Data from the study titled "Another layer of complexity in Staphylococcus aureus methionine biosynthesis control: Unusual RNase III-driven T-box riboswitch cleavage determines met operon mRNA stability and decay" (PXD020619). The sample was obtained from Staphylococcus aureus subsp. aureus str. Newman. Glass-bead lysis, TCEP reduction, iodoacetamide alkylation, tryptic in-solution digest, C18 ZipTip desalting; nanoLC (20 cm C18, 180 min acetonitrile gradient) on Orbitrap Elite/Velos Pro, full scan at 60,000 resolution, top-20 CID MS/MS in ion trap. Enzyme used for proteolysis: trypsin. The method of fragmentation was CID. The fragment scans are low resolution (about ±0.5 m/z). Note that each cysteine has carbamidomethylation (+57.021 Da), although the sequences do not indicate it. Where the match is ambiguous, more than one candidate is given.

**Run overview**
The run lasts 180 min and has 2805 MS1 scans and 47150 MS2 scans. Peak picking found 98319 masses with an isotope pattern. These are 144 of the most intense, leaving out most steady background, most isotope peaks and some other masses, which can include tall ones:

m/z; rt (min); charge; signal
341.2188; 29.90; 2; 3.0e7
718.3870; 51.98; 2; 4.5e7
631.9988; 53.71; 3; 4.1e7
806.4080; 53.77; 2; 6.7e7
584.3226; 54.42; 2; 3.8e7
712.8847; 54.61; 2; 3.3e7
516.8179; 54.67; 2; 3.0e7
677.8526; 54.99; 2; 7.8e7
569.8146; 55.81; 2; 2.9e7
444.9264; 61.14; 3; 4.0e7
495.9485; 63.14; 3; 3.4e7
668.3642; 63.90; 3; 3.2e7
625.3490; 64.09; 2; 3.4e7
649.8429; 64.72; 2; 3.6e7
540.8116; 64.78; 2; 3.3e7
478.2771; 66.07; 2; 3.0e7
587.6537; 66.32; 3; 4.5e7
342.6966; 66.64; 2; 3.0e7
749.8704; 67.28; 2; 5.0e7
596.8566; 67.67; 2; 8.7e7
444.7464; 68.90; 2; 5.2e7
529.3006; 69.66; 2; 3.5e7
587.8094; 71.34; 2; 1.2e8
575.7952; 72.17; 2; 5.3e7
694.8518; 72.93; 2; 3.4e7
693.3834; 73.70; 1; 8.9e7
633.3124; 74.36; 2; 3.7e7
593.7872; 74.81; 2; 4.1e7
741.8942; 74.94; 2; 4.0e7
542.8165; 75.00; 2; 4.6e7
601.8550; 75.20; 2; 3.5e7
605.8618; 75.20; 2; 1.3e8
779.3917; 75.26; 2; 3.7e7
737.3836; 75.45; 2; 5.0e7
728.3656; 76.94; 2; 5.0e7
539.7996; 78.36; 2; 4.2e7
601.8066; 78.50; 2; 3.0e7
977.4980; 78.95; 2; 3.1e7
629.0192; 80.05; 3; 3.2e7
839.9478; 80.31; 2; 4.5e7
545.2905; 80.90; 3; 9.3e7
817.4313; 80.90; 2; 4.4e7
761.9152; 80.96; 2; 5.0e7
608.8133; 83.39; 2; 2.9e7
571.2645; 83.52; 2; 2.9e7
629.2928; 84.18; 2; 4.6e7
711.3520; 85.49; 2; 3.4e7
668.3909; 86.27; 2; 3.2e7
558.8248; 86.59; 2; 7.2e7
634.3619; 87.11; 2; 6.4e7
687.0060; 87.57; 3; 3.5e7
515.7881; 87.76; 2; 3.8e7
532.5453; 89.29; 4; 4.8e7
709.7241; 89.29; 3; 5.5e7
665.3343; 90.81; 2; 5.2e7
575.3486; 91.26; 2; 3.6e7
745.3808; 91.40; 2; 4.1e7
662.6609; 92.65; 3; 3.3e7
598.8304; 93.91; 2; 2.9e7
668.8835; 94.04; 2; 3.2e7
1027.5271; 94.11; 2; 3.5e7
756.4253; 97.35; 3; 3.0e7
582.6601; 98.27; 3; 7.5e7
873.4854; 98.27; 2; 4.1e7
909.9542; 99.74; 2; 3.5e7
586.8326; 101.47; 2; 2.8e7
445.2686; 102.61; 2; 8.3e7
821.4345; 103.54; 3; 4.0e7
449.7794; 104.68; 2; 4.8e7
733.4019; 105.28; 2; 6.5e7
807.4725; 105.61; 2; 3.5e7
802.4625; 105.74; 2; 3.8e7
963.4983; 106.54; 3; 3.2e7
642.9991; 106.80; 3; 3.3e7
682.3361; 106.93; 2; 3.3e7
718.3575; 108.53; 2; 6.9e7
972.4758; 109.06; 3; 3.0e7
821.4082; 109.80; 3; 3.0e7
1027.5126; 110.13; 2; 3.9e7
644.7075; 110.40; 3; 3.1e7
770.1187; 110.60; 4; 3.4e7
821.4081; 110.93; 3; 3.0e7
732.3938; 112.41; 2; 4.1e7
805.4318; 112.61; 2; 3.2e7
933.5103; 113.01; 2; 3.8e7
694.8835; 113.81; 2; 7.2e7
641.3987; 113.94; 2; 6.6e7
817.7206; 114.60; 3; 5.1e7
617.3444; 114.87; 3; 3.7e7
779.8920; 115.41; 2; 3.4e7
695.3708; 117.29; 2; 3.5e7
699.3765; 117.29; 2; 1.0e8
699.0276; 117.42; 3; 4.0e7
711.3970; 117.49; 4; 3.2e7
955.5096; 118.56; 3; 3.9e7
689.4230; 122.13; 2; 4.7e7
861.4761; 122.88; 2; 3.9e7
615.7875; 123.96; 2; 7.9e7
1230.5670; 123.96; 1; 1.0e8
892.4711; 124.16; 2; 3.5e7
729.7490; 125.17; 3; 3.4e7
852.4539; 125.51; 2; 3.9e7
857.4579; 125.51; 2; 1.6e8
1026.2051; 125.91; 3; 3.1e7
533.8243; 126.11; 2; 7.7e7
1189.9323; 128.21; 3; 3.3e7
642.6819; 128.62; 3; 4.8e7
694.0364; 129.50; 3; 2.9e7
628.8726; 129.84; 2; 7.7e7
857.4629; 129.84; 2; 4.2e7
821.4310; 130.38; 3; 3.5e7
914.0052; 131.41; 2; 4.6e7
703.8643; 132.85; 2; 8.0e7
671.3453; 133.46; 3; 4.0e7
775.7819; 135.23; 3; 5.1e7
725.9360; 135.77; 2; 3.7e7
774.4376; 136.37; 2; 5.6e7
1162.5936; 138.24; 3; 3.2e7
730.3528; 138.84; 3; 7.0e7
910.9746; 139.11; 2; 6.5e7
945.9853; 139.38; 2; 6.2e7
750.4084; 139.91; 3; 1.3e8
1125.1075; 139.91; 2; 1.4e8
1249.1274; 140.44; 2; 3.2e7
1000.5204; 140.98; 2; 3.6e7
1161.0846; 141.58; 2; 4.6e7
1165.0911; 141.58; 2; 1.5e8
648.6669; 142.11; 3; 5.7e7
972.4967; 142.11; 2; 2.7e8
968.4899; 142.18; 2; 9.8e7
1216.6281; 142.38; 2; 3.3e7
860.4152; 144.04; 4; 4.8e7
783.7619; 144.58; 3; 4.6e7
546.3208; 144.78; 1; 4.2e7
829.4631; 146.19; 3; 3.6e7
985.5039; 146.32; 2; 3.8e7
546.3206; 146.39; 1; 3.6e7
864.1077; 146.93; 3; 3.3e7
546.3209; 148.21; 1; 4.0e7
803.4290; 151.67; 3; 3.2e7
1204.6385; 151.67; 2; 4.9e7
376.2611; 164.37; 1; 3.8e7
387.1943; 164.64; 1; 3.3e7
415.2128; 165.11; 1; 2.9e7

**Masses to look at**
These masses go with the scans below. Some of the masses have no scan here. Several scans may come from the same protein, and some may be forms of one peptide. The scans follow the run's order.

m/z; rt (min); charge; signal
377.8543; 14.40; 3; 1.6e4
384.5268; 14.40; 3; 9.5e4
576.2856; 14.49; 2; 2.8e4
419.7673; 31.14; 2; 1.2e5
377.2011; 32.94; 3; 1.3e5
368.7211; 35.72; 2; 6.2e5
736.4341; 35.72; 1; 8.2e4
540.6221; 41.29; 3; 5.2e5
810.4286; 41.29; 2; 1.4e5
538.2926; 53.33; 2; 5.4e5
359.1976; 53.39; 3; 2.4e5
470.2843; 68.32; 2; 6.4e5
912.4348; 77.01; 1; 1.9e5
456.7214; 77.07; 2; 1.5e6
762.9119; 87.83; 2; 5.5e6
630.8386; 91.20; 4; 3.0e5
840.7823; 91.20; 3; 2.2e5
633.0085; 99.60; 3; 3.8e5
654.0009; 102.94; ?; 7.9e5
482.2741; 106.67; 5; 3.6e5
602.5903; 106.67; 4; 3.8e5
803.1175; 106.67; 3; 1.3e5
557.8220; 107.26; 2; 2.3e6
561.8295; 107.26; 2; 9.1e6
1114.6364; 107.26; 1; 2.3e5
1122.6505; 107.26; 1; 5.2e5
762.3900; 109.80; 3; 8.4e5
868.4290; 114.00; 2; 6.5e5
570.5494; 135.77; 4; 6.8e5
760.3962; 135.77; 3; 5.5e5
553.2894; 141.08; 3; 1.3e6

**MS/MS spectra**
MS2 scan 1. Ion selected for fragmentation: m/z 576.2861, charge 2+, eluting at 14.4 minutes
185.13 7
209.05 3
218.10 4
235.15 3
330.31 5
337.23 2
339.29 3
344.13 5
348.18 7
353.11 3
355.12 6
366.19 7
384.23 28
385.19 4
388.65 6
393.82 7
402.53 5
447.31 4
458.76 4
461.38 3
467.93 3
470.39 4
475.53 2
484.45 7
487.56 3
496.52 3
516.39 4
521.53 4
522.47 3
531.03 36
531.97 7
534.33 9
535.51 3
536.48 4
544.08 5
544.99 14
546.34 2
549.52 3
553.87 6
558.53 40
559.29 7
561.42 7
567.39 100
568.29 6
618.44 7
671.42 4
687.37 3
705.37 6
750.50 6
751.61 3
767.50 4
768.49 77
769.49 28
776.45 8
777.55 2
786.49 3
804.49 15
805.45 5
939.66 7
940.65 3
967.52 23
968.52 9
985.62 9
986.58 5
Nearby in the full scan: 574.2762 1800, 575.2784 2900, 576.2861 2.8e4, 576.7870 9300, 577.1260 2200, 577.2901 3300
Identified fragments: {"y1+ +R[+10.0083]": 185.13, "y2+ +Y": 348.18, "y3+ +V": 447.31, "y4+ +S": 534.33, "y5+ +H": 671.42, "y6+ +P": 768.49, "b2+ +CG": 218.10, "b3+ +R[+10.0083]": 384.23, "b5+ +PH": 618.44, "b6+ +S": 705.37, "b7+ +V": 804.49, "b8+ +Y": 967.52, "y2-H2O+": 330.31, "y4-H2O+": 516.39, "y6-H2O+": 750.50, "b3-H2O+": 366.19, "b6-H2O+": 687.37, "b7-H2O+": 786.49, "a7+": 776.45, "precursor-H2O++": 567.39, "b3+ M+1": 385.19, "y4+ M+1": 535.51, "y6-H2O+ M+1": 751.61, "y6+ M+1": 769.49, "b7+ M+1": 805.45, "b8+ M+1": 968.52}
Best match: CGR[+10.0083]PHSVYR[+10.0083] (99%)

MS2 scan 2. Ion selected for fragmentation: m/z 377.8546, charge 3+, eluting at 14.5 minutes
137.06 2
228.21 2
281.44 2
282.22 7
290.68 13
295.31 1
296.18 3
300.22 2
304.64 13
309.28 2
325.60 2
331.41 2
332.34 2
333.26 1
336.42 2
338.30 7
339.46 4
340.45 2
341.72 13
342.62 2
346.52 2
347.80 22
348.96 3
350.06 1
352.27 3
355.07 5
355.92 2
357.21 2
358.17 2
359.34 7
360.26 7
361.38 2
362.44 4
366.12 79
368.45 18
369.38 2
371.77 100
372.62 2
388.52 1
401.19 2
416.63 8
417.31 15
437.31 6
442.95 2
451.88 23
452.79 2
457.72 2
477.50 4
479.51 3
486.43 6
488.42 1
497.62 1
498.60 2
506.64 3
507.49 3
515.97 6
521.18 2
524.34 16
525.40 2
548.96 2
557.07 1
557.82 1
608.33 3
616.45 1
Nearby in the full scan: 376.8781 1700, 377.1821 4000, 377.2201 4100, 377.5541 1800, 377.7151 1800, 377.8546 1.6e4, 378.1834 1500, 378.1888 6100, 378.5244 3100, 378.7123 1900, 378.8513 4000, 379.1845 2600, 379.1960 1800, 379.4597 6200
Identified fragments: {"y2+ +YR": 338.30, "y3+ +V": 437.31, "y4+ +S": 524.34, "y8++": 486.43, "b5+": 608.33, "b5++": 304.64, "b8++ +SVY": 479.51, "b3-NH3+": 357.21, "precursor-H2O+++": 371.77, "y4+ M+1": 525.40}
Best match: CGRPHSVYR (99%)

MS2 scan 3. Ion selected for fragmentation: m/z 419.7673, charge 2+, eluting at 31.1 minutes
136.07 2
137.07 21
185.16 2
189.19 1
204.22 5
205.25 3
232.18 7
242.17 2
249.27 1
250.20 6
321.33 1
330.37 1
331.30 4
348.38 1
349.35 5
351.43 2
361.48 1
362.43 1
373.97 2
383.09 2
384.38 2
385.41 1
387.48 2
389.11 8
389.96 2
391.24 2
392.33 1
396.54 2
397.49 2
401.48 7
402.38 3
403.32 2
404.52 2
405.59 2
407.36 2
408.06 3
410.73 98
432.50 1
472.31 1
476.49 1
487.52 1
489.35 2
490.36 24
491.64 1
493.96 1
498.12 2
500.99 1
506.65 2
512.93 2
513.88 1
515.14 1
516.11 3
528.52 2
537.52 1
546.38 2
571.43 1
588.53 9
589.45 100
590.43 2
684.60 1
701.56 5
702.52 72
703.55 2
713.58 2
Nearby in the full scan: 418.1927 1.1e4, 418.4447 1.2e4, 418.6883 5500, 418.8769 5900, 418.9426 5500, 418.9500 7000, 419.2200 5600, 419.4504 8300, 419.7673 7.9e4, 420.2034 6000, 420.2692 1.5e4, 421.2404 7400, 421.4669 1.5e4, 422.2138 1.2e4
Identified fragments: {"y1+ +R[+10.0083]": 185.16, "y4+ +TFG": 490.36, "y5+ +V": 589.45, "y6+ +I": 702.52, "b2+ +K[+8.0142]I": 250.20, "b3+ +V": 349.35, "b2-H2O+": 232.18, "b3-H2O+": 331.30, "precursor-H2O++": 410.73, "y5+ M+1": 590.43, "y6+ M+1": 703.55}
Best match: K[+8.0142]IVTFGR[+10.0083] (99%)

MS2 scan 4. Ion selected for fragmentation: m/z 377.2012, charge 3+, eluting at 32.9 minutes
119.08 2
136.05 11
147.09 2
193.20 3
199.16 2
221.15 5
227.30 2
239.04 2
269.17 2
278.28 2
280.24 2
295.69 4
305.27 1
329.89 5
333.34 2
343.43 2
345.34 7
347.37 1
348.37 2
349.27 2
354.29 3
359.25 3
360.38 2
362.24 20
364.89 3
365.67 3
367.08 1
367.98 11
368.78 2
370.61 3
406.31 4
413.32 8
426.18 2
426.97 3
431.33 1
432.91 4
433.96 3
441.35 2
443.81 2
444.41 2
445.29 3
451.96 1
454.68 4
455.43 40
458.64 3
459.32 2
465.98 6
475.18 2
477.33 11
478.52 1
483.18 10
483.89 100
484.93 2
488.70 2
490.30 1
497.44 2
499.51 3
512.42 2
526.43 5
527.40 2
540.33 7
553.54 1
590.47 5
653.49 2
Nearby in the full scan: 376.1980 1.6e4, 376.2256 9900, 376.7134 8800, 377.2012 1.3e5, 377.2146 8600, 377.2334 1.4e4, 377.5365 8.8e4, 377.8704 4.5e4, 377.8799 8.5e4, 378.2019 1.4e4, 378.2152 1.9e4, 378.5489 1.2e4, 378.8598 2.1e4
Identified fragments: {"y3+ +HNK[+8.0142]": 406.31, "y4+ +A": 477.33, "y5+ +L": 590.47, "y6++ +V": 345.34, "y7++ +Y": 426.97, "y8++ +G": 455.43, "y9++ +G": 483.89, "b2+ +YG": 221.15, "b4+ +GY": 441.35, "b5+ +V": 540.33, "b6+ +L": 653.49, "a2+": 193.20, "immonium Y": 136.05, "y4+ M+1": 478.52}
Best match: YGGYVLAHNK[+8.0142] (99%)

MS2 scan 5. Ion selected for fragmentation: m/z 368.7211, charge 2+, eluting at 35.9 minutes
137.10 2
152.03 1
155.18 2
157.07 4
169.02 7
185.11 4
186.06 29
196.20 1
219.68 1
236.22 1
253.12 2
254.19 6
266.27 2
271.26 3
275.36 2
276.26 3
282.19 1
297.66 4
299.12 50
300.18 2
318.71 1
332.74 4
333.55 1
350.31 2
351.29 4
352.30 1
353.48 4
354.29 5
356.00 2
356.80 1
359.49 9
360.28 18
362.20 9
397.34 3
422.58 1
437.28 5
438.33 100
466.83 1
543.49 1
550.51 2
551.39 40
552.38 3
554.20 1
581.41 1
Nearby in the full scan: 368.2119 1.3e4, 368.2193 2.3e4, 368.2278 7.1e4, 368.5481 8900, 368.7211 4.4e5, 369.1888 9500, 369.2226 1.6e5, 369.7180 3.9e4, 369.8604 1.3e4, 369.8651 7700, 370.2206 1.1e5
Identified fragments: {"y1+ +R[+10.0083]": 185.11, "y4+ +PGV": 438.33, "y5+ +I": 551.39, "y5++": 276.26, "b2+ +GQ": 186.06, "b3+ +I": 299.12, "b2-NH3+": 169.02, "a3+": 271.26, "precursor-H2O++": 359.49}
Best match: GQIPGVR[+10.0083] (95%)

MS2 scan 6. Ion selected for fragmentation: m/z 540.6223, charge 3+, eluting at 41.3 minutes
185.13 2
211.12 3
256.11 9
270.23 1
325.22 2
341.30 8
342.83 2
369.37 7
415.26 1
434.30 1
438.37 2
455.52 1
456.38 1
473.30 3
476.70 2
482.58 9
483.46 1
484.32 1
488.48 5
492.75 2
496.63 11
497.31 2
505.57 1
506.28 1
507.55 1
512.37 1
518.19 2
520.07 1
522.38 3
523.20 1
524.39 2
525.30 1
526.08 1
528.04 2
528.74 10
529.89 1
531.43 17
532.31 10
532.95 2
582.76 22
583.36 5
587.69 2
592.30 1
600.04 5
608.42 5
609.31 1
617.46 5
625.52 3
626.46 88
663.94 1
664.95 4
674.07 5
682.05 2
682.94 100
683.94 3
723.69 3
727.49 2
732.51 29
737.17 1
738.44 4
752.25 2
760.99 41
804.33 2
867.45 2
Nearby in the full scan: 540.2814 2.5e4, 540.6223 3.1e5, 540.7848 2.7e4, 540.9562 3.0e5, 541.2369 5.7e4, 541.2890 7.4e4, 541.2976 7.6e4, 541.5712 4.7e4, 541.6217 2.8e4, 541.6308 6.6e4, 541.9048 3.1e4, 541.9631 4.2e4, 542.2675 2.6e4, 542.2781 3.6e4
Identified fragments: {"y4+": 473.30, "y8++": 496.63, "y10++ +TA": 582.76, "y11++ +S": 626.46, "y12++ +L": 682.94, "y13++ +V": 732.51, "y14++ +G": 760.99, "b3+ +VGV": 256.11, "b4+ +L": 369.37, "b5-H2O+": 438.37, "a4+": 341.30}
Best match: VGVLSTAYNNKPNSR (99%)

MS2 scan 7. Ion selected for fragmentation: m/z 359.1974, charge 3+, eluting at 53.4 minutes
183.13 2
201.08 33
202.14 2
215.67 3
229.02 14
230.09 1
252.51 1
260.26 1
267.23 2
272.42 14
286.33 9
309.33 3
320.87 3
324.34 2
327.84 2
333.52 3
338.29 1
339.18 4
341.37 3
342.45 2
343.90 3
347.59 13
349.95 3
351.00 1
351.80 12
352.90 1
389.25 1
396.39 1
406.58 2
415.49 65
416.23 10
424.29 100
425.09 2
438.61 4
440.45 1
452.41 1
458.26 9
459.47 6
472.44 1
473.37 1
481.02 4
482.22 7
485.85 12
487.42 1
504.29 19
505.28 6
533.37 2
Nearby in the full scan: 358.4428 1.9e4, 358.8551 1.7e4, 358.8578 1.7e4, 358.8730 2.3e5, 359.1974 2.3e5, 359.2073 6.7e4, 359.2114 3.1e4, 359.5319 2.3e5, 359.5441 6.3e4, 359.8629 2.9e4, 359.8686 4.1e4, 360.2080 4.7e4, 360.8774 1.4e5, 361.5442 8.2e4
Identified fragments: {"y6++": 424.29, "y7++ +I": 481.02, "b2+ +DI": 229.02, "b4++ +QW": 272.42, "b3-H2O+": 339.18, "a2+": 201.08}
Best match: DIQWHQIK[+8.0142] (85%) or anything else (15%)

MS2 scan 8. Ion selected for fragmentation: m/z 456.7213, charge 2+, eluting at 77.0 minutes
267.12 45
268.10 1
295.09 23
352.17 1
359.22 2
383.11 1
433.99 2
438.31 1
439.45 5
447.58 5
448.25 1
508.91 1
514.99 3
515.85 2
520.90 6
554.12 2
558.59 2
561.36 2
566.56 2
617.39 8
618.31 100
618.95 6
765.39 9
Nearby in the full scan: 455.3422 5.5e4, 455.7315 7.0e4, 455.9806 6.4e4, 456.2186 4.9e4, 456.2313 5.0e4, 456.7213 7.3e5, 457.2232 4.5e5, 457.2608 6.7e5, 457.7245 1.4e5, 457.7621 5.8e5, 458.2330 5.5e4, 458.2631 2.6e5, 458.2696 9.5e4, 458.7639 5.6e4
Identified fragments: {"y3+ +GFK[+8.0142]": 359.22, "y5+ +SD": 561.36, "y6+ +G": 618.31, "y7+ +F": 765.39, "b2+ +FF": 295.09, "b3+ +G": 352.17, "b5+ +SD": 554.12, "a2+": 267.12}
Best match: FFGSDGFK[+8.0142] (99%)

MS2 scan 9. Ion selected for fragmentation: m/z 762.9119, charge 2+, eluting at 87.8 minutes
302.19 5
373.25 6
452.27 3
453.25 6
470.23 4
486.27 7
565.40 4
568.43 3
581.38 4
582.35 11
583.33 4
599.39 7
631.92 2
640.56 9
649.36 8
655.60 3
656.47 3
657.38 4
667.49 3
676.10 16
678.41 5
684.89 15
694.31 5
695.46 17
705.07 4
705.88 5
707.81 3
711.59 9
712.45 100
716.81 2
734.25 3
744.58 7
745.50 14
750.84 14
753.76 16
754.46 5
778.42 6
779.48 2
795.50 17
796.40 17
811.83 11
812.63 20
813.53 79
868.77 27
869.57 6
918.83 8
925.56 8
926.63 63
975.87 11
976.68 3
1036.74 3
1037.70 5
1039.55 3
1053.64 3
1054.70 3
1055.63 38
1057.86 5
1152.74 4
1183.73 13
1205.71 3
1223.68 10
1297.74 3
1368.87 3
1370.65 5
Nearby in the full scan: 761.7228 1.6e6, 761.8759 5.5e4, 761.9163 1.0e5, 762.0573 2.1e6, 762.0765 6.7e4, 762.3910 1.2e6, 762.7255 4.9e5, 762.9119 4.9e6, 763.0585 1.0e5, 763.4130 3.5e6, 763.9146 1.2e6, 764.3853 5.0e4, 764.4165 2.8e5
Identified fragments: {"y2+ +FK[+8.0142]": 302.19, "y3+ +A": 373.25, "y4+ +L": 486.27, "y7+ +TPE": 813.53, "y8+ +L": 926.63, "y9+ +E": 1055.63, "y10+ +Q": 1183.73, "y11+ +N": 1297.74, "y12+ +A": 1368.87, "y12++": 684.89, "b5+": 470.23, "b6+ +E": 599.39, "b10+": 1039.55, "b11+ +L": 1152.74, "b12+ +A": 1223.68, "b13+ +F": 1370.65, "y9-H2O+": 1037.70, "y11-H2O++": 640.56, "y12-H2O++": 676.10, "b5-H2O+": 452.27, "b5-NH3+": 453.25, "b6-H2O+": 581.38, "b6-NH3+": 582.35, "b12-H2O+": 1205.71, "b7-NH3+ or y6-NH3+": 695.46, "y6+ or b7+": 712.45, "b8-H2O+ or y7-H2O+": 795.50, "precursor-H2O++": 753.76, "b6-NH3+ M+1": 583.33}
Best match: GVANQELTPELAFK[+8.0142] (99%)

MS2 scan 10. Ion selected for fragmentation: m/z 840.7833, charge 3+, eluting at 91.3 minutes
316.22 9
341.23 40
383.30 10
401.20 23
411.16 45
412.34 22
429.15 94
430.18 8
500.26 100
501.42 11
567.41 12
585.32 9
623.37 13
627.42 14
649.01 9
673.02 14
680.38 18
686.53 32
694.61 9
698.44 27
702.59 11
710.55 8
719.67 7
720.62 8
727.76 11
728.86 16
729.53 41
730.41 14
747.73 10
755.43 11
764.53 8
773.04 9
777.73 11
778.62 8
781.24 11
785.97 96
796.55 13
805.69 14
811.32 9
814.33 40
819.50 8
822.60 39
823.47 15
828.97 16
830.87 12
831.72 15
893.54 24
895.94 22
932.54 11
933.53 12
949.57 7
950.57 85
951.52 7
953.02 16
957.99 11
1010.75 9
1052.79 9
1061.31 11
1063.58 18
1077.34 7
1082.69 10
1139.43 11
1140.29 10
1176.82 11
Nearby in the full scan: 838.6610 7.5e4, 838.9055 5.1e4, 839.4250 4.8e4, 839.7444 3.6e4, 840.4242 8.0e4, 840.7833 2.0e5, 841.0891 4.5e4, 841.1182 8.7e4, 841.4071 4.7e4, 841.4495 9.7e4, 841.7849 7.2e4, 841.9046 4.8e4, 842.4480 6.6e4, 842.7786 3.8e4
Identified fragments: {"y6+": 730.41, "y7+ +Y": 893.54, "y8+ +G": 950.57, "y9+ +L": 1063.58, "y13++": 755.43, "b10+": 1082.69, "b11++ +Y": 623.37, "b12++ +V": 673.02, "b14++ +LL": 785.97, "b15++ +G": 814.33, "b17++ +YN": 953.02, "b18++ +D": 1010.75, "b19++ +T": 1061.31, "y3-NH3+": 383.30, "b15-H2O++": 805.69, "b6+ or b13++": 729.53, "y8+ M+1": 951.52}
Best match: VK[+8.0142]EIK[+8.0142]DNPAAYVLLGYNDTTNR[+10.0083] (99%)

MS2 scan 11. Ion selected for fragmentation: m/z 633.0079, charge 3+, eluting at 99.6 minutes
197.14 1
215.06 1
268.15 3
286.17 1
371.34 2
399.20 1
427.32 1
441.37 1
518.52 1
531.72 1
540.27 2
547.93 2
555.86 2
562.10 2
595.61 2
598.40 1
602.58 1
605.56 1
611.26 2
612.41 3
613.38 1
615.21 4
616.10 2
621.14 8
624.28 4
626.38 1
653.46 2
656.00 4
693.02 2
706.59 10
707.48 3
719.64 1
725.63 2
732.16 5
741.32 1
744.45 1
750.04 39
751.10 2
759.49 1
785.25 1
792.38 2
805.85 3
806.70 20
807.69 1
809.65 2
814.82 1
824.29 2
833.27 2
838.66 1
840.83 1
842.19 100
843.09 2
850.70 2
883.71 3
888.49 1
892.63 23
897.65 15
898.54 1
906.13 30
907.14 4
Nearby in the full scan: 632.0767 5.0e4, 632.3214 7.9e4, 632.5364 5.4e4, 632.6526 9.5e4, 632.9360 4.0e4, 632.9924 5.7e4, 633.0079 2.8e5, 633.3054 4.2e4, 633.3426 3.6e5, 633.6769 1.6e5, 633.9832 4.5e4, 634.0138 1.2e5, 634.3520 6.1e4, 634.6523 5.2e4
Identified fragments: {"y10++": 612.41, "y11++ +S": 656.00, "y12++ +T": 706.59, "y13++ +S": 750.04, "y14++ +L": 806.70, "y15++ +A": 842.19, "y16++ +T": 892.63, "b3-H2O+": 268.15, "a4+": 371.34}
Best match: ITALSTSESQIISHMLR[+10.0083] (99%)

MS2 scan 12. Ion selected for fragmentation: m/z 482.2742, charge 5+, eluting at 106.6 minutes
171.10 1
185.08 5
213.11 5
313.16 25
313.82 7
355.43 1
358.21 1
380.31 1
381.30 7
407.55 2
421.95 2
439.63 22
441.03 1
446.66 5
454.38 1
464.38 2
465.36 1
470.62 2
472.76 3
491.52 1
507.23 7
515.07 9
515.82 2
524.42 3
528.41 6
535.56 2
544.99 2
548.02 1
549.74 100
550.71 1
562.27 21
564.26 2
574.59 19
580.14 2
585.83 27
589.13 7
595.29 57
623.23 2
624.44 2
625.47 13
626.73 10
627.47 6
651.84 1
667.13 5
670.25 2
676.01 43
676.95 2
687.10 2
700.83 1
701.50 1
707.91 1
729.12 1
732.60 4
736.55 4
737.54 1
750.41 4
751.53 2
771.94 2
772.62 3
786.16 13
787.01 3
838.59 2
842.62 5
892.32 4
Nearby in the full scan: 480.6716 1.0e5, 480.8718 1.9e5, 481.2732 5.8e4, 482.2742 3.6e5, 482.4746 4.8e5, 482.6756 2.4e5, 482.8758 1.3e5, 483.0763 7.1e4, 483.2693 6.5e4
Identified fragments: {"y3+ +LLK[+8.0142]": 381.30, "y4+ +F": 528.41, "y5+ +P": 625.47, "y5++": 313.16, "y12++": 667.13, "y17+++": 626.73, "y18+++ +F": 676.01, "y20+++ +GL": 732.60, "b2+ +IV": 213.11, "b16++": 842.62, "b16+++": 562.27, "b17++ +V": 892.32, "b17+++": 595.29, "a2+": 185.08}
Best match: IVGLFITHGHEDHIGGVPFLLK[+8.0142] (99%)

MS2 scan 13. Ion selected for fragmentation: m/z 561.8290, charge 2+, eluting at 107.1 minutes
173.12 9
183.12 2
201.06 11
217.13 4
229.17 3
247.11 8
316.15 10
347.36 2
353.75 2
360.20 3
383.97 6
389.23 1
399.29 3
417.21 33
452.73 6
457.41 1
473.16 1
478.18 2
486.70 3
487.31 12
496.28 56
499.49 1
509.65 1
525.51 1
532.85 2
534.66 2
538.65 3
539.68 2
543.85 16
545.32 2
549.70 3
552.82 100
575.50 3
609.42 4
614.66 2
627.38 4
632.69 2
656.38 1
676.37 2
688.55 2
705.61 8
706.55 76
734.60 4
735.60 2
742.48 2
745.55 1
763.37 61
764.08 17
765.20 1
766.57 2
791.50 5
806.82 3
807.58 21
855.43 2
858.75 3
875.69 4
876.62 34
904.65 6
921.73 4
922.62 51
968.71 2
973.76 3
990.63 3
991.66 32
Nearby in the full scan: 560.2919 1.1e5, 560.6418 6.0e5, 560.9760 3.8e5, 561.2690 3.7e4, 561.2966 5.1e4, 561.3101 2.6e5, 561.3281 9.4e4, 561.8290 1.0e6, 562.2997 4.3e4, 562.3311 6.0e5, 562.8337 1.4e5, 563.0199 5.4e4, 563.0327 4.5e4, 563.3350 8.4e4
Identified fragments: {"y2+ +DL": 247.11, "y3+ +I": 360.20, "y4+ +K[+8.0142]": 496.28, "y6+ +PI": 706.55, "y6++": 353.75, "y7+ +T": 807.58, "y8+ +D": 922.62, "b2+ +SL": 201.06, "b3+ +D": 316.15, "b4+ +T": 417.21, "b6+ +PI": 627.38, "b7+ +K[+8.0142]": 763.37, "b8+ +I": 876.62, "b9+ +D": 991.66, "y2-H2O+": 229.17, "y8-H2O+": 904.65, "b4-H2O+": 399.29, "b9-H2O++": 487.31, "a2+": 173.12, "precursor-H2O++": 552.82}
Best match: SLDTPIK[+8.0142]IDL (99%)

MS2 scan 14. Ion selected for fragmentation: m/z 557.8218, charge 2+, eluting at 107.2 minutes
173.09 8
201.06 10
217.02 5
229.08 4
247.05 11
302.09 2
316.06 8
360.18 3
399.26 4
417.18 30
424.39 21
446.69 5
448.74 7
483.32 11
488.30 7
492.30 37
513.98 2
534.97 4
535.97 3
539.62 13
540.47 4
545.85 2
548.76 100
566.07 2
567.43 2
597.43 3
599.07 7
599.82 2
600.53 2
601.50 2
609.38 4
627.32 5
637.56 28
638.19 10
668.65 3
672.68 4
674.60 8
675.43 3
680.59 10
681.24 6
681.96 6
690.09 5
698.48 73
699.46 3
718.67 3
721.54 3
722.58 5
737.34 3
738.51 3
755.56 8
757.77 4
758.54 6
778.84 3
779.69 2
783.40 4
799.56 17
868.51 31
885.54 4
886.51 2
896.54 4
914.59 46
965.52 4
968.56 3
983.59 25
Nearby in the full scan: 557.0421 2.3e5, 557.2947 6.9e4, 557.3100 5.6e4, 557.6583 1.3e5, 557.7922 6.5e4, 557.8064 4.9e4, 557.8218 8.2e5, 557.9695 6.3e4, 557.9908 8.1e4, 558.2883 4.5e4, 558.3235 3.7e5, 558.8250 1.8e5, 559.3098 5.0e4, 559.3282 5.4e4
Relative to scan 13, the neutral mass is about 8.01 Da lighter. The peaks in common include that scan's b2+, b3+, b4+, b6+, y2+ and y3+. Shifted by that mass: scan 13's b7+ to 755.56, b8+ to 868.51, b9+ to 983.59, y4+ to 488.30, y6+ to 698.48.
Identified fragments: {"y2+ +DL": 247.05, "y3+ +I": 360.18, "y4+ +K": 488.30, "y6+ +PI": 698.48, "y7+ +T": 799.56, "y8+ +D": 914.59, "b2+ +SL": 201.06, "b3+ +D": 316.06, "b4+ +T": 417.18, "b6+ +PI": 627.32, "b7+ +K": 755.56, "b8+ +I": 868.51, "b9+ +D": 983.59, "b9++": 492.30, "y2-H2O+": 229.08, "y8-H2O+": 896.54, "b4-H2O+": 399.26, "b6-H2O+": 609.38, "b7-H2O+": 737.34, "b7-NH3+": 738.51, "b9-H2O+": 965.52, "b9-H2O++": 483.32, "a2+": 173.09, "precursor-H2O++": 548.76, "y6+ M+1": 699.46}
Best match: SLDTPIKIDL (99%)

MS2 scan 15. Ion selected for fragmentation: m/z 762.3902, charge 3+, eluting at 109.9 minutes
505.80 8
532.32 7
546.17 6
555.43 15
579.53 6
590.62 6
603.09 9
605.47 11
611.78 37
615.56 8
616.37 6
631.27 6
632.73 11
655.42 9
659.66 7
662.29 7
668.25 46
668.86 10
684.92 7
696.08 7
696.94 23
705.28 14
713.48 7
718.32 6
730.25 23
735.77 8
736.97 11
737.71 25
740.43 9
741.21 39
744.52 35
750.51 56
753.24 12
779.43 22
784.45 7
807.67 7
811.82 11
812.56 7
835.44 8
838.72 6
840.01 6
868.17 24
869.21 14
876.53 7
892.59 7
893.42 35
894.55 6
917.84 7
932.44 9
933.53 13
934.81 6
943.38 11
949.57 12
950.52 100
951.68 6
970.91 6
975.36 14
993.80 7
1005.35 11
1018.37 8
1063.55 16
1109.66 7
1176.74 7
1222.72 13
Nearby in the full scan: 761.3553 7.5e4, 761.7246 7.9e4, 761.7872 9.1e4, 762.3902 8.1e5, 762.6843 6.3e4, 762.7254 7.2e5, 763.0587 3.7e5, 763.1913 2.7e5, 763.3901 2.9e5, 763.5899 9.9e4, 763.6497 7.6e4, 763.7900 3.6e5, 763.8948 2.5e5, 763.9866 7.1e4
Against scan 10, this peptide measures about 235.18 Da lighter. The peaks in common include that scan's y6+, y7+, y8+ and y9+. Shifted by that mass, divided by the ion's charge: scan 10's b11++ to 505.80 (b9++ here), b12++ to 555.43 (b10++ here), b14++ to 668.25 (b12++ here), b15++ to 696.94 (b13++ here), b17++ to 835.44 (b15++ here).
Identified fragments: {"y6+": 730.25, "y7+ +Y": 893.42, "y8+ +G": 950.52, "y9+ +L": 1063.55, "y9++": 532.32, "y10+ +L": 1176.74, "b6+": 705.28, "b9++ +AAY": 505.80, "b10+ +V": 1109.66, "b10++": 555.43, "b11+ +L": 1222.72, "b11++": 611.78, "b12++ +L": 668.25, "b13++ +G": 696.94, "b15++ +YN": 835.44, "b17++ +DT": 943.38, "y8-H2O+": 932.44, "b11-H2O++": 603.09, "y7+ M+1": 894.55, "y8+ M+1": 951.68}
Best match: EIK[+8.0142]DNPAAYVLLGYNDTTNR[+10.0083] (99%)

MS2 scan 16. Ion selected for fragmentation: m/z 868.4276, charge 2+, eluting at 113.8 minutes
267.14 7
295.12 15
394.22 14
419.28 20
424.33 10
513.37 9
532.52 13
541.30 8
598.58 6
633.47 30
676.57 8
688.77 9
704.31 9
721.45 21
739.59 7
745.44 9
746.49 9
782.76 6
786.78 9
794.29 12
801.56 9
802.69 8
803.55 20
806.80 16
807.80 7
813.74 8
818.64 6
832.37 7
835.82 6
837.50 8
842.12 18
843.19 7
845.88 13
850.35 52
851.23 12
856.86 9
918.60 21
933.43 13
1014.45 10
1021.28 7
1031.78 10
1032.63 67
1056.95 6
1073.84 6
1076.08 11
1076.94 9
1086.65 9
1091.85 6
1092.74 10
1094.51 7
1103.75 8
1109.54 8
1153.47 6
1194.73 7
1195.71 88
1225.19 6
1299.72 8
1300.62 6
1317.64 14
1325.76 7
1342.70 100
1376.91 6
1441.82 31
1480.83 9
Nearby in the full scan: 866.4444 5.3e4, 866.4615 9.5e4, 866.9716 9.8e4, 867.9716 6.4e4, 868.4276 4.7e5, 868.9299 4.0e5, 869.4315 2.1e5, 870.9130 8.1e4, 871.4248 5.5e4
Identified fragments: {"y3+ +YTK[+8.0142]": 419.28, "y4+ +L": 532.52, "y5+ +T": 633.47, "y6+ +L": 746.49, "y7+ +G": 803.55, "y8+ +D": 918.60, "y9+ +N": 1032.63, "y10+ +Y": 1195.71, "y10++": 598.58, "y11+ +F": 1342.70, "y12+ +V": 1441.82, "y12++": 721.45, "b2+ +YM": 295.12, "b3+ +V": 394.22, "b4+ +F": 541.30, "b5+ +Y": 704.31, "b7+ +ND": 933.43, "b11+": 1317.64, "b12+ +Y": 1480.83, "y11-NH3+": 1325.76, "b11-H2O+": 1299.72, "a2+": 267.14, "a4+": 513.37}
Best match: YMVFYNDGLTLYTK[+8.0142] (99%)

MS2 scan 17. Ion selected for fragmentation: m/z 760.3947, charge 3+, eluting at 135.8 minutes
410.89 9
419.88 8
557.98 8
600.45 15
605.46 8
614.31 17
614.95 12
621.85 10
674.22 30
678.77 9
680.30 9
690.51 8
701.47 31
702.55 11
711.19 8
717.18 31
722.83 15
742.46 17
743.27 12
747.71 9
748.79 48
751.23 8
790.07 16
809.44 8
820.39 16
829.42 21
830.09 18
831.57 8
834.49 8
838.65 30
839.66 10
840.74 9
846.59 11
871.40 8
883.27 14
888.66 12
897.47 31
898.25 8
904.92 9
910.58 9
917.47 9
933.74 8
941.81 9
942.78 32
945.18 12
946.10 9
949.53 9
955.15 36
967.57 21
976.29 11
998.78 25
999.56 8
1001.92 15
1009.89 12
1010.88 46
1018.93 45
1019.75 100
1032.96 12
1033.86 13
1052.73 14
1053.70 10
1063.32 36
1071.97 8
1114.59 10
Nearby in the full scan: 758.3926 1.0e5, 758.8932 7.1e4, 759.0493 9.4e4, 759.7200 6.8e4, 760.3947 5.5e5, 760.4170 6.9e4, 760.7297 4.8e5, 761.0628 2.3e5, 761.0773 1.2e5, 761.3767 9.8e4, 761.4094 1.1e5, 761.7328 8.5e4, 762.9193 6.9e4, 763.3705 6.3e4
Identified fragments: {"y5+": 600.45, "y6+ +T": 701.47, "y7+ +H": 838.65, "y7++": 419.88, "y8+ +E": 967.57, "y9+ +F": 1114.59, "y9++": 557.98, "y10++ +L": 614.31, "y14++": 829.42, "y15++ +K[+8.0142]": 897.47, "y16++ +D": 955.15, "y17++ +E": 1019.75, "b13++": 790.07, "b16++ +TFG": 942.78, "b18++ +LQ": 1063.32, "y8-H2O+": 949.53, "b14-H2O++": 831.57, "y6+ M+1": 702.55, "y7+ M+1": 839.66}
Best match: LQEDK[+8.0142]GMIELFEHTFGLQK[+8.0142] (99%)

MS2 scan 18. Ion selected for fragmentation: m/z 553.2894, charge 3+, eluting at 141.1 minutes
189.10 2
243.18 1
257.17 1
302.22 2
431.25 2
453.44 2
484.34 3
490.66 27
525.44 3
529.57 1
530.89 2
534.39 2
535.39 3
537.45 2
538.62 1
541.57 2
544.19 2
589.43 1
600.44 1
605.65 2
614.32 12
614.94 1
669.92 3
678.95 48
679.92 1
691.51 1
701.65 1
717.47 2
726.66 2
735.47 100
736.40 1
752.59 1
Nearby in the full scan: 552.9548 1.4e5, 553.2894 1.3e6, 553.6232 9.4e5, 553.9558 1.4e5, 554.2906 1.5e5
Identified fragments: {"y4+": 453.44, "y8++": 484.34, "y10++ +LF": 614.32, "y11++ +E": 678.95, "y12++ +I": 735.47, "y12+++": 490.66, "y11-H2O++": 669.92, "y12-H2O++": 726.66}
Best match: GMIELFEHTFGLQK[+8.0142] (99%)

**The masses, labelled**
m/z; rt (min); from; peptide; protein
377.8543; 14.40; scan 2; CGRPHSVYR; rpsZ
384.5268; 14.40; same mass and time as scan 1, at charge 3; CGR[+10.0083]PHSVYR[+10.0083]; rpsZ
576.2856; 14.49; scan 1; CGR[+10.0083]PHSVYR[+10.0083]; rpsZ
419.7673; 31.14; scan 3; K[+8.0142]IVTFGR[+10.0083]; rnj1
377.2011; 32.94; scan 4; YGGYVLAHNK[+8.0142]; glmM
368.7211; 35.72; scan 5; GQIPGVR[+10.0083]; rpsZ
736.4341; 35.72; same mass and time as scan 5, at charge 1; GQIPGVR[+10.0083]; rpsZ
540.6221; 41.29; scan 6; VGVLSTAYNNKPNSR; Pyridoxamine 5'-phosphate oxidase N-terminal domain-containing protein (A0A0H3KET0)
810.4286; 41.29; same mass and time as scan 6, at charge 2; VGVLSTAYNNKPNSR; Pyridoxamine 5'-phosphate oxidase N-terminal domain-containing protein (A0A0H3KET0)
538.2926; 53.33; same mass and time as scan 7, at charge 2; DIQWHQIK[+8.0142]; rnj1
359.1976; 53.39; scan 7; DIQWHQIK[+8.0142]; rnj1
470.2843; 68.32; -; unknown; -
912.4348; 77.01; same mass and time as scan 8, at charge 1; FFGSDGFK[+8.0142]; glmM
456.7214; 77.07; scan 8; FFGSDGFK[+8.0142]; glmM
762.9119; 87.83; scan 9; GVANQELTPELAFK[+8.0142]; glmM
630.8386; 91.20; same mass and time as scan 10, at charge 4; VK[+8.0142]EIK[+8.0142]DNPAAYVLLGYNDTTNR[+10.0083]; Pyridoxamine 5'-phosphate oxidase N-terminal domain-containing protein (A0A0H3KET0)
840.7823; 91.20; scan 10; VK[+8.0142]EIK[+8.0142]DNPAAYVLLGYNDTTNR[+10.0083]; Pyridoxamine 5'-phosphate oxidase N-terminal domain-containing protein (A0A0H3KET0)
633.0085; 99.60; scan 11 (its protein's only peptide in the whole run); ITALSTSESQIISHMLR[+10.0083]; opuCC (rests on one peptide)
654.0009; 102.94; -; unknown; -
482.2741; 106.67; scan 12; IVGLFITHGHEDHIGGVPFLLK[+8.0142]; rnj1
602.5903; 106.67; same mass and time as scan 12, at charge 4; IVGLFITHGHEDHIGGVPFLLK[+8.0142]; rnj1
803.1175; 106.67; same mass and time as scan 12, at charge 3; IVGLFITHGHEDHIGGVPFLLK[+8.0142]; rnj1
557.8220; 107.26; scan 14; SLDTPIKIDL; Pyridoxamine 5'-phosphate oxidase N-terminal domain-containing protein (A0A0H3KET0)
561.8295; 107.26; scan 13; SLDTPIK[+8.0142]IDL; Pyridoxamine 5'-phosphate oxidase N-terminal domain-containing protein (A0A0H3KET0)
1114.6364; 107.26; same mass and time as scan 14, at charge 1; SLDTPIKIDL; Pyridoxamine 5'-phosphate oxidase N-terminal domain-containing protein (A0A0H3KET0)
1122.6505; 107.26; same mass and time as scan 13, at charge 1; SLDTPIK[+8.0142]IDL; Pyridoxamine 5'-phosphate oxidase N-terminal domain-containing protein (A0A0H3KET0)
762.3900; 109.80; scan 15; EIK[+8.0142]DNPAAYVLLGYNDTTNR[+10.0083]; Pyridoxamine 5'-phosphate oxidase N-terminal domain-containing protein (A0A0H3KET0)
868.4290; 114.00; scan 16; YMVFYNDGLTLYTK[+8.0142]; Pyridoxamine 5'-phosphate oxidase N-terminal domain-containing protein (A0A0H3KET0)
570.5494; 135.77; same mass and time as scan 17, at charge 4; LQEDK[+8.0142]GMIELFEHTFGLQK[+8.0142]; Uncharacterized protein (A0A0H3KAQ6)
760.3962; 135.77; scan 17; LQEDK[+8.0142]GMIELFEHTFGLQK[+8.0142]; Uncharacterized protein (A0A0H3KAQ6)
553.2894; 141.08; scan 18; GMIELFEHTFGLQK[+8.0142]; Uncharacterized protein (A0A0H3KAQ6)

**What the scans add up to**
- Scans 1, 2 and 5: 2 peptides of Small ribosomal subunit protein uS14B (rpsZ, A6QJ79). These scans cover residues 27-35 and 51-57 of its 61 residues.
- Scans 3, 7 and 12: 3 peptides of Ribonuclease J 1 (rnj1, Q99V09). These scans cover residues 67-88, 251-257 and 521-528 of its 565 residues.
- Scans 4, 8 and 9: 3 peptides of Phosphoglucosamine mutase (glmM, A6QJ02). These scans cover residues 12-25, 29-38 and 113-120 of its 451 residues.
- Scans 6, 10, 13, 14, 15 and 16: 5 peptides of Pyridoxamine 5'-phosphate oxidase N-terminal domain-containing protein (NWMN_2282, A0A0H3KET0). These scans cover residues 19-47, 55-76 and 131-140 of its 140 residues.
- Scans 17 and 18: 2 peptides of Uncharacterized protein (NWMN_2557, A0A0H3KAQ6). These scans cover residues 23-41 of its 119 residues.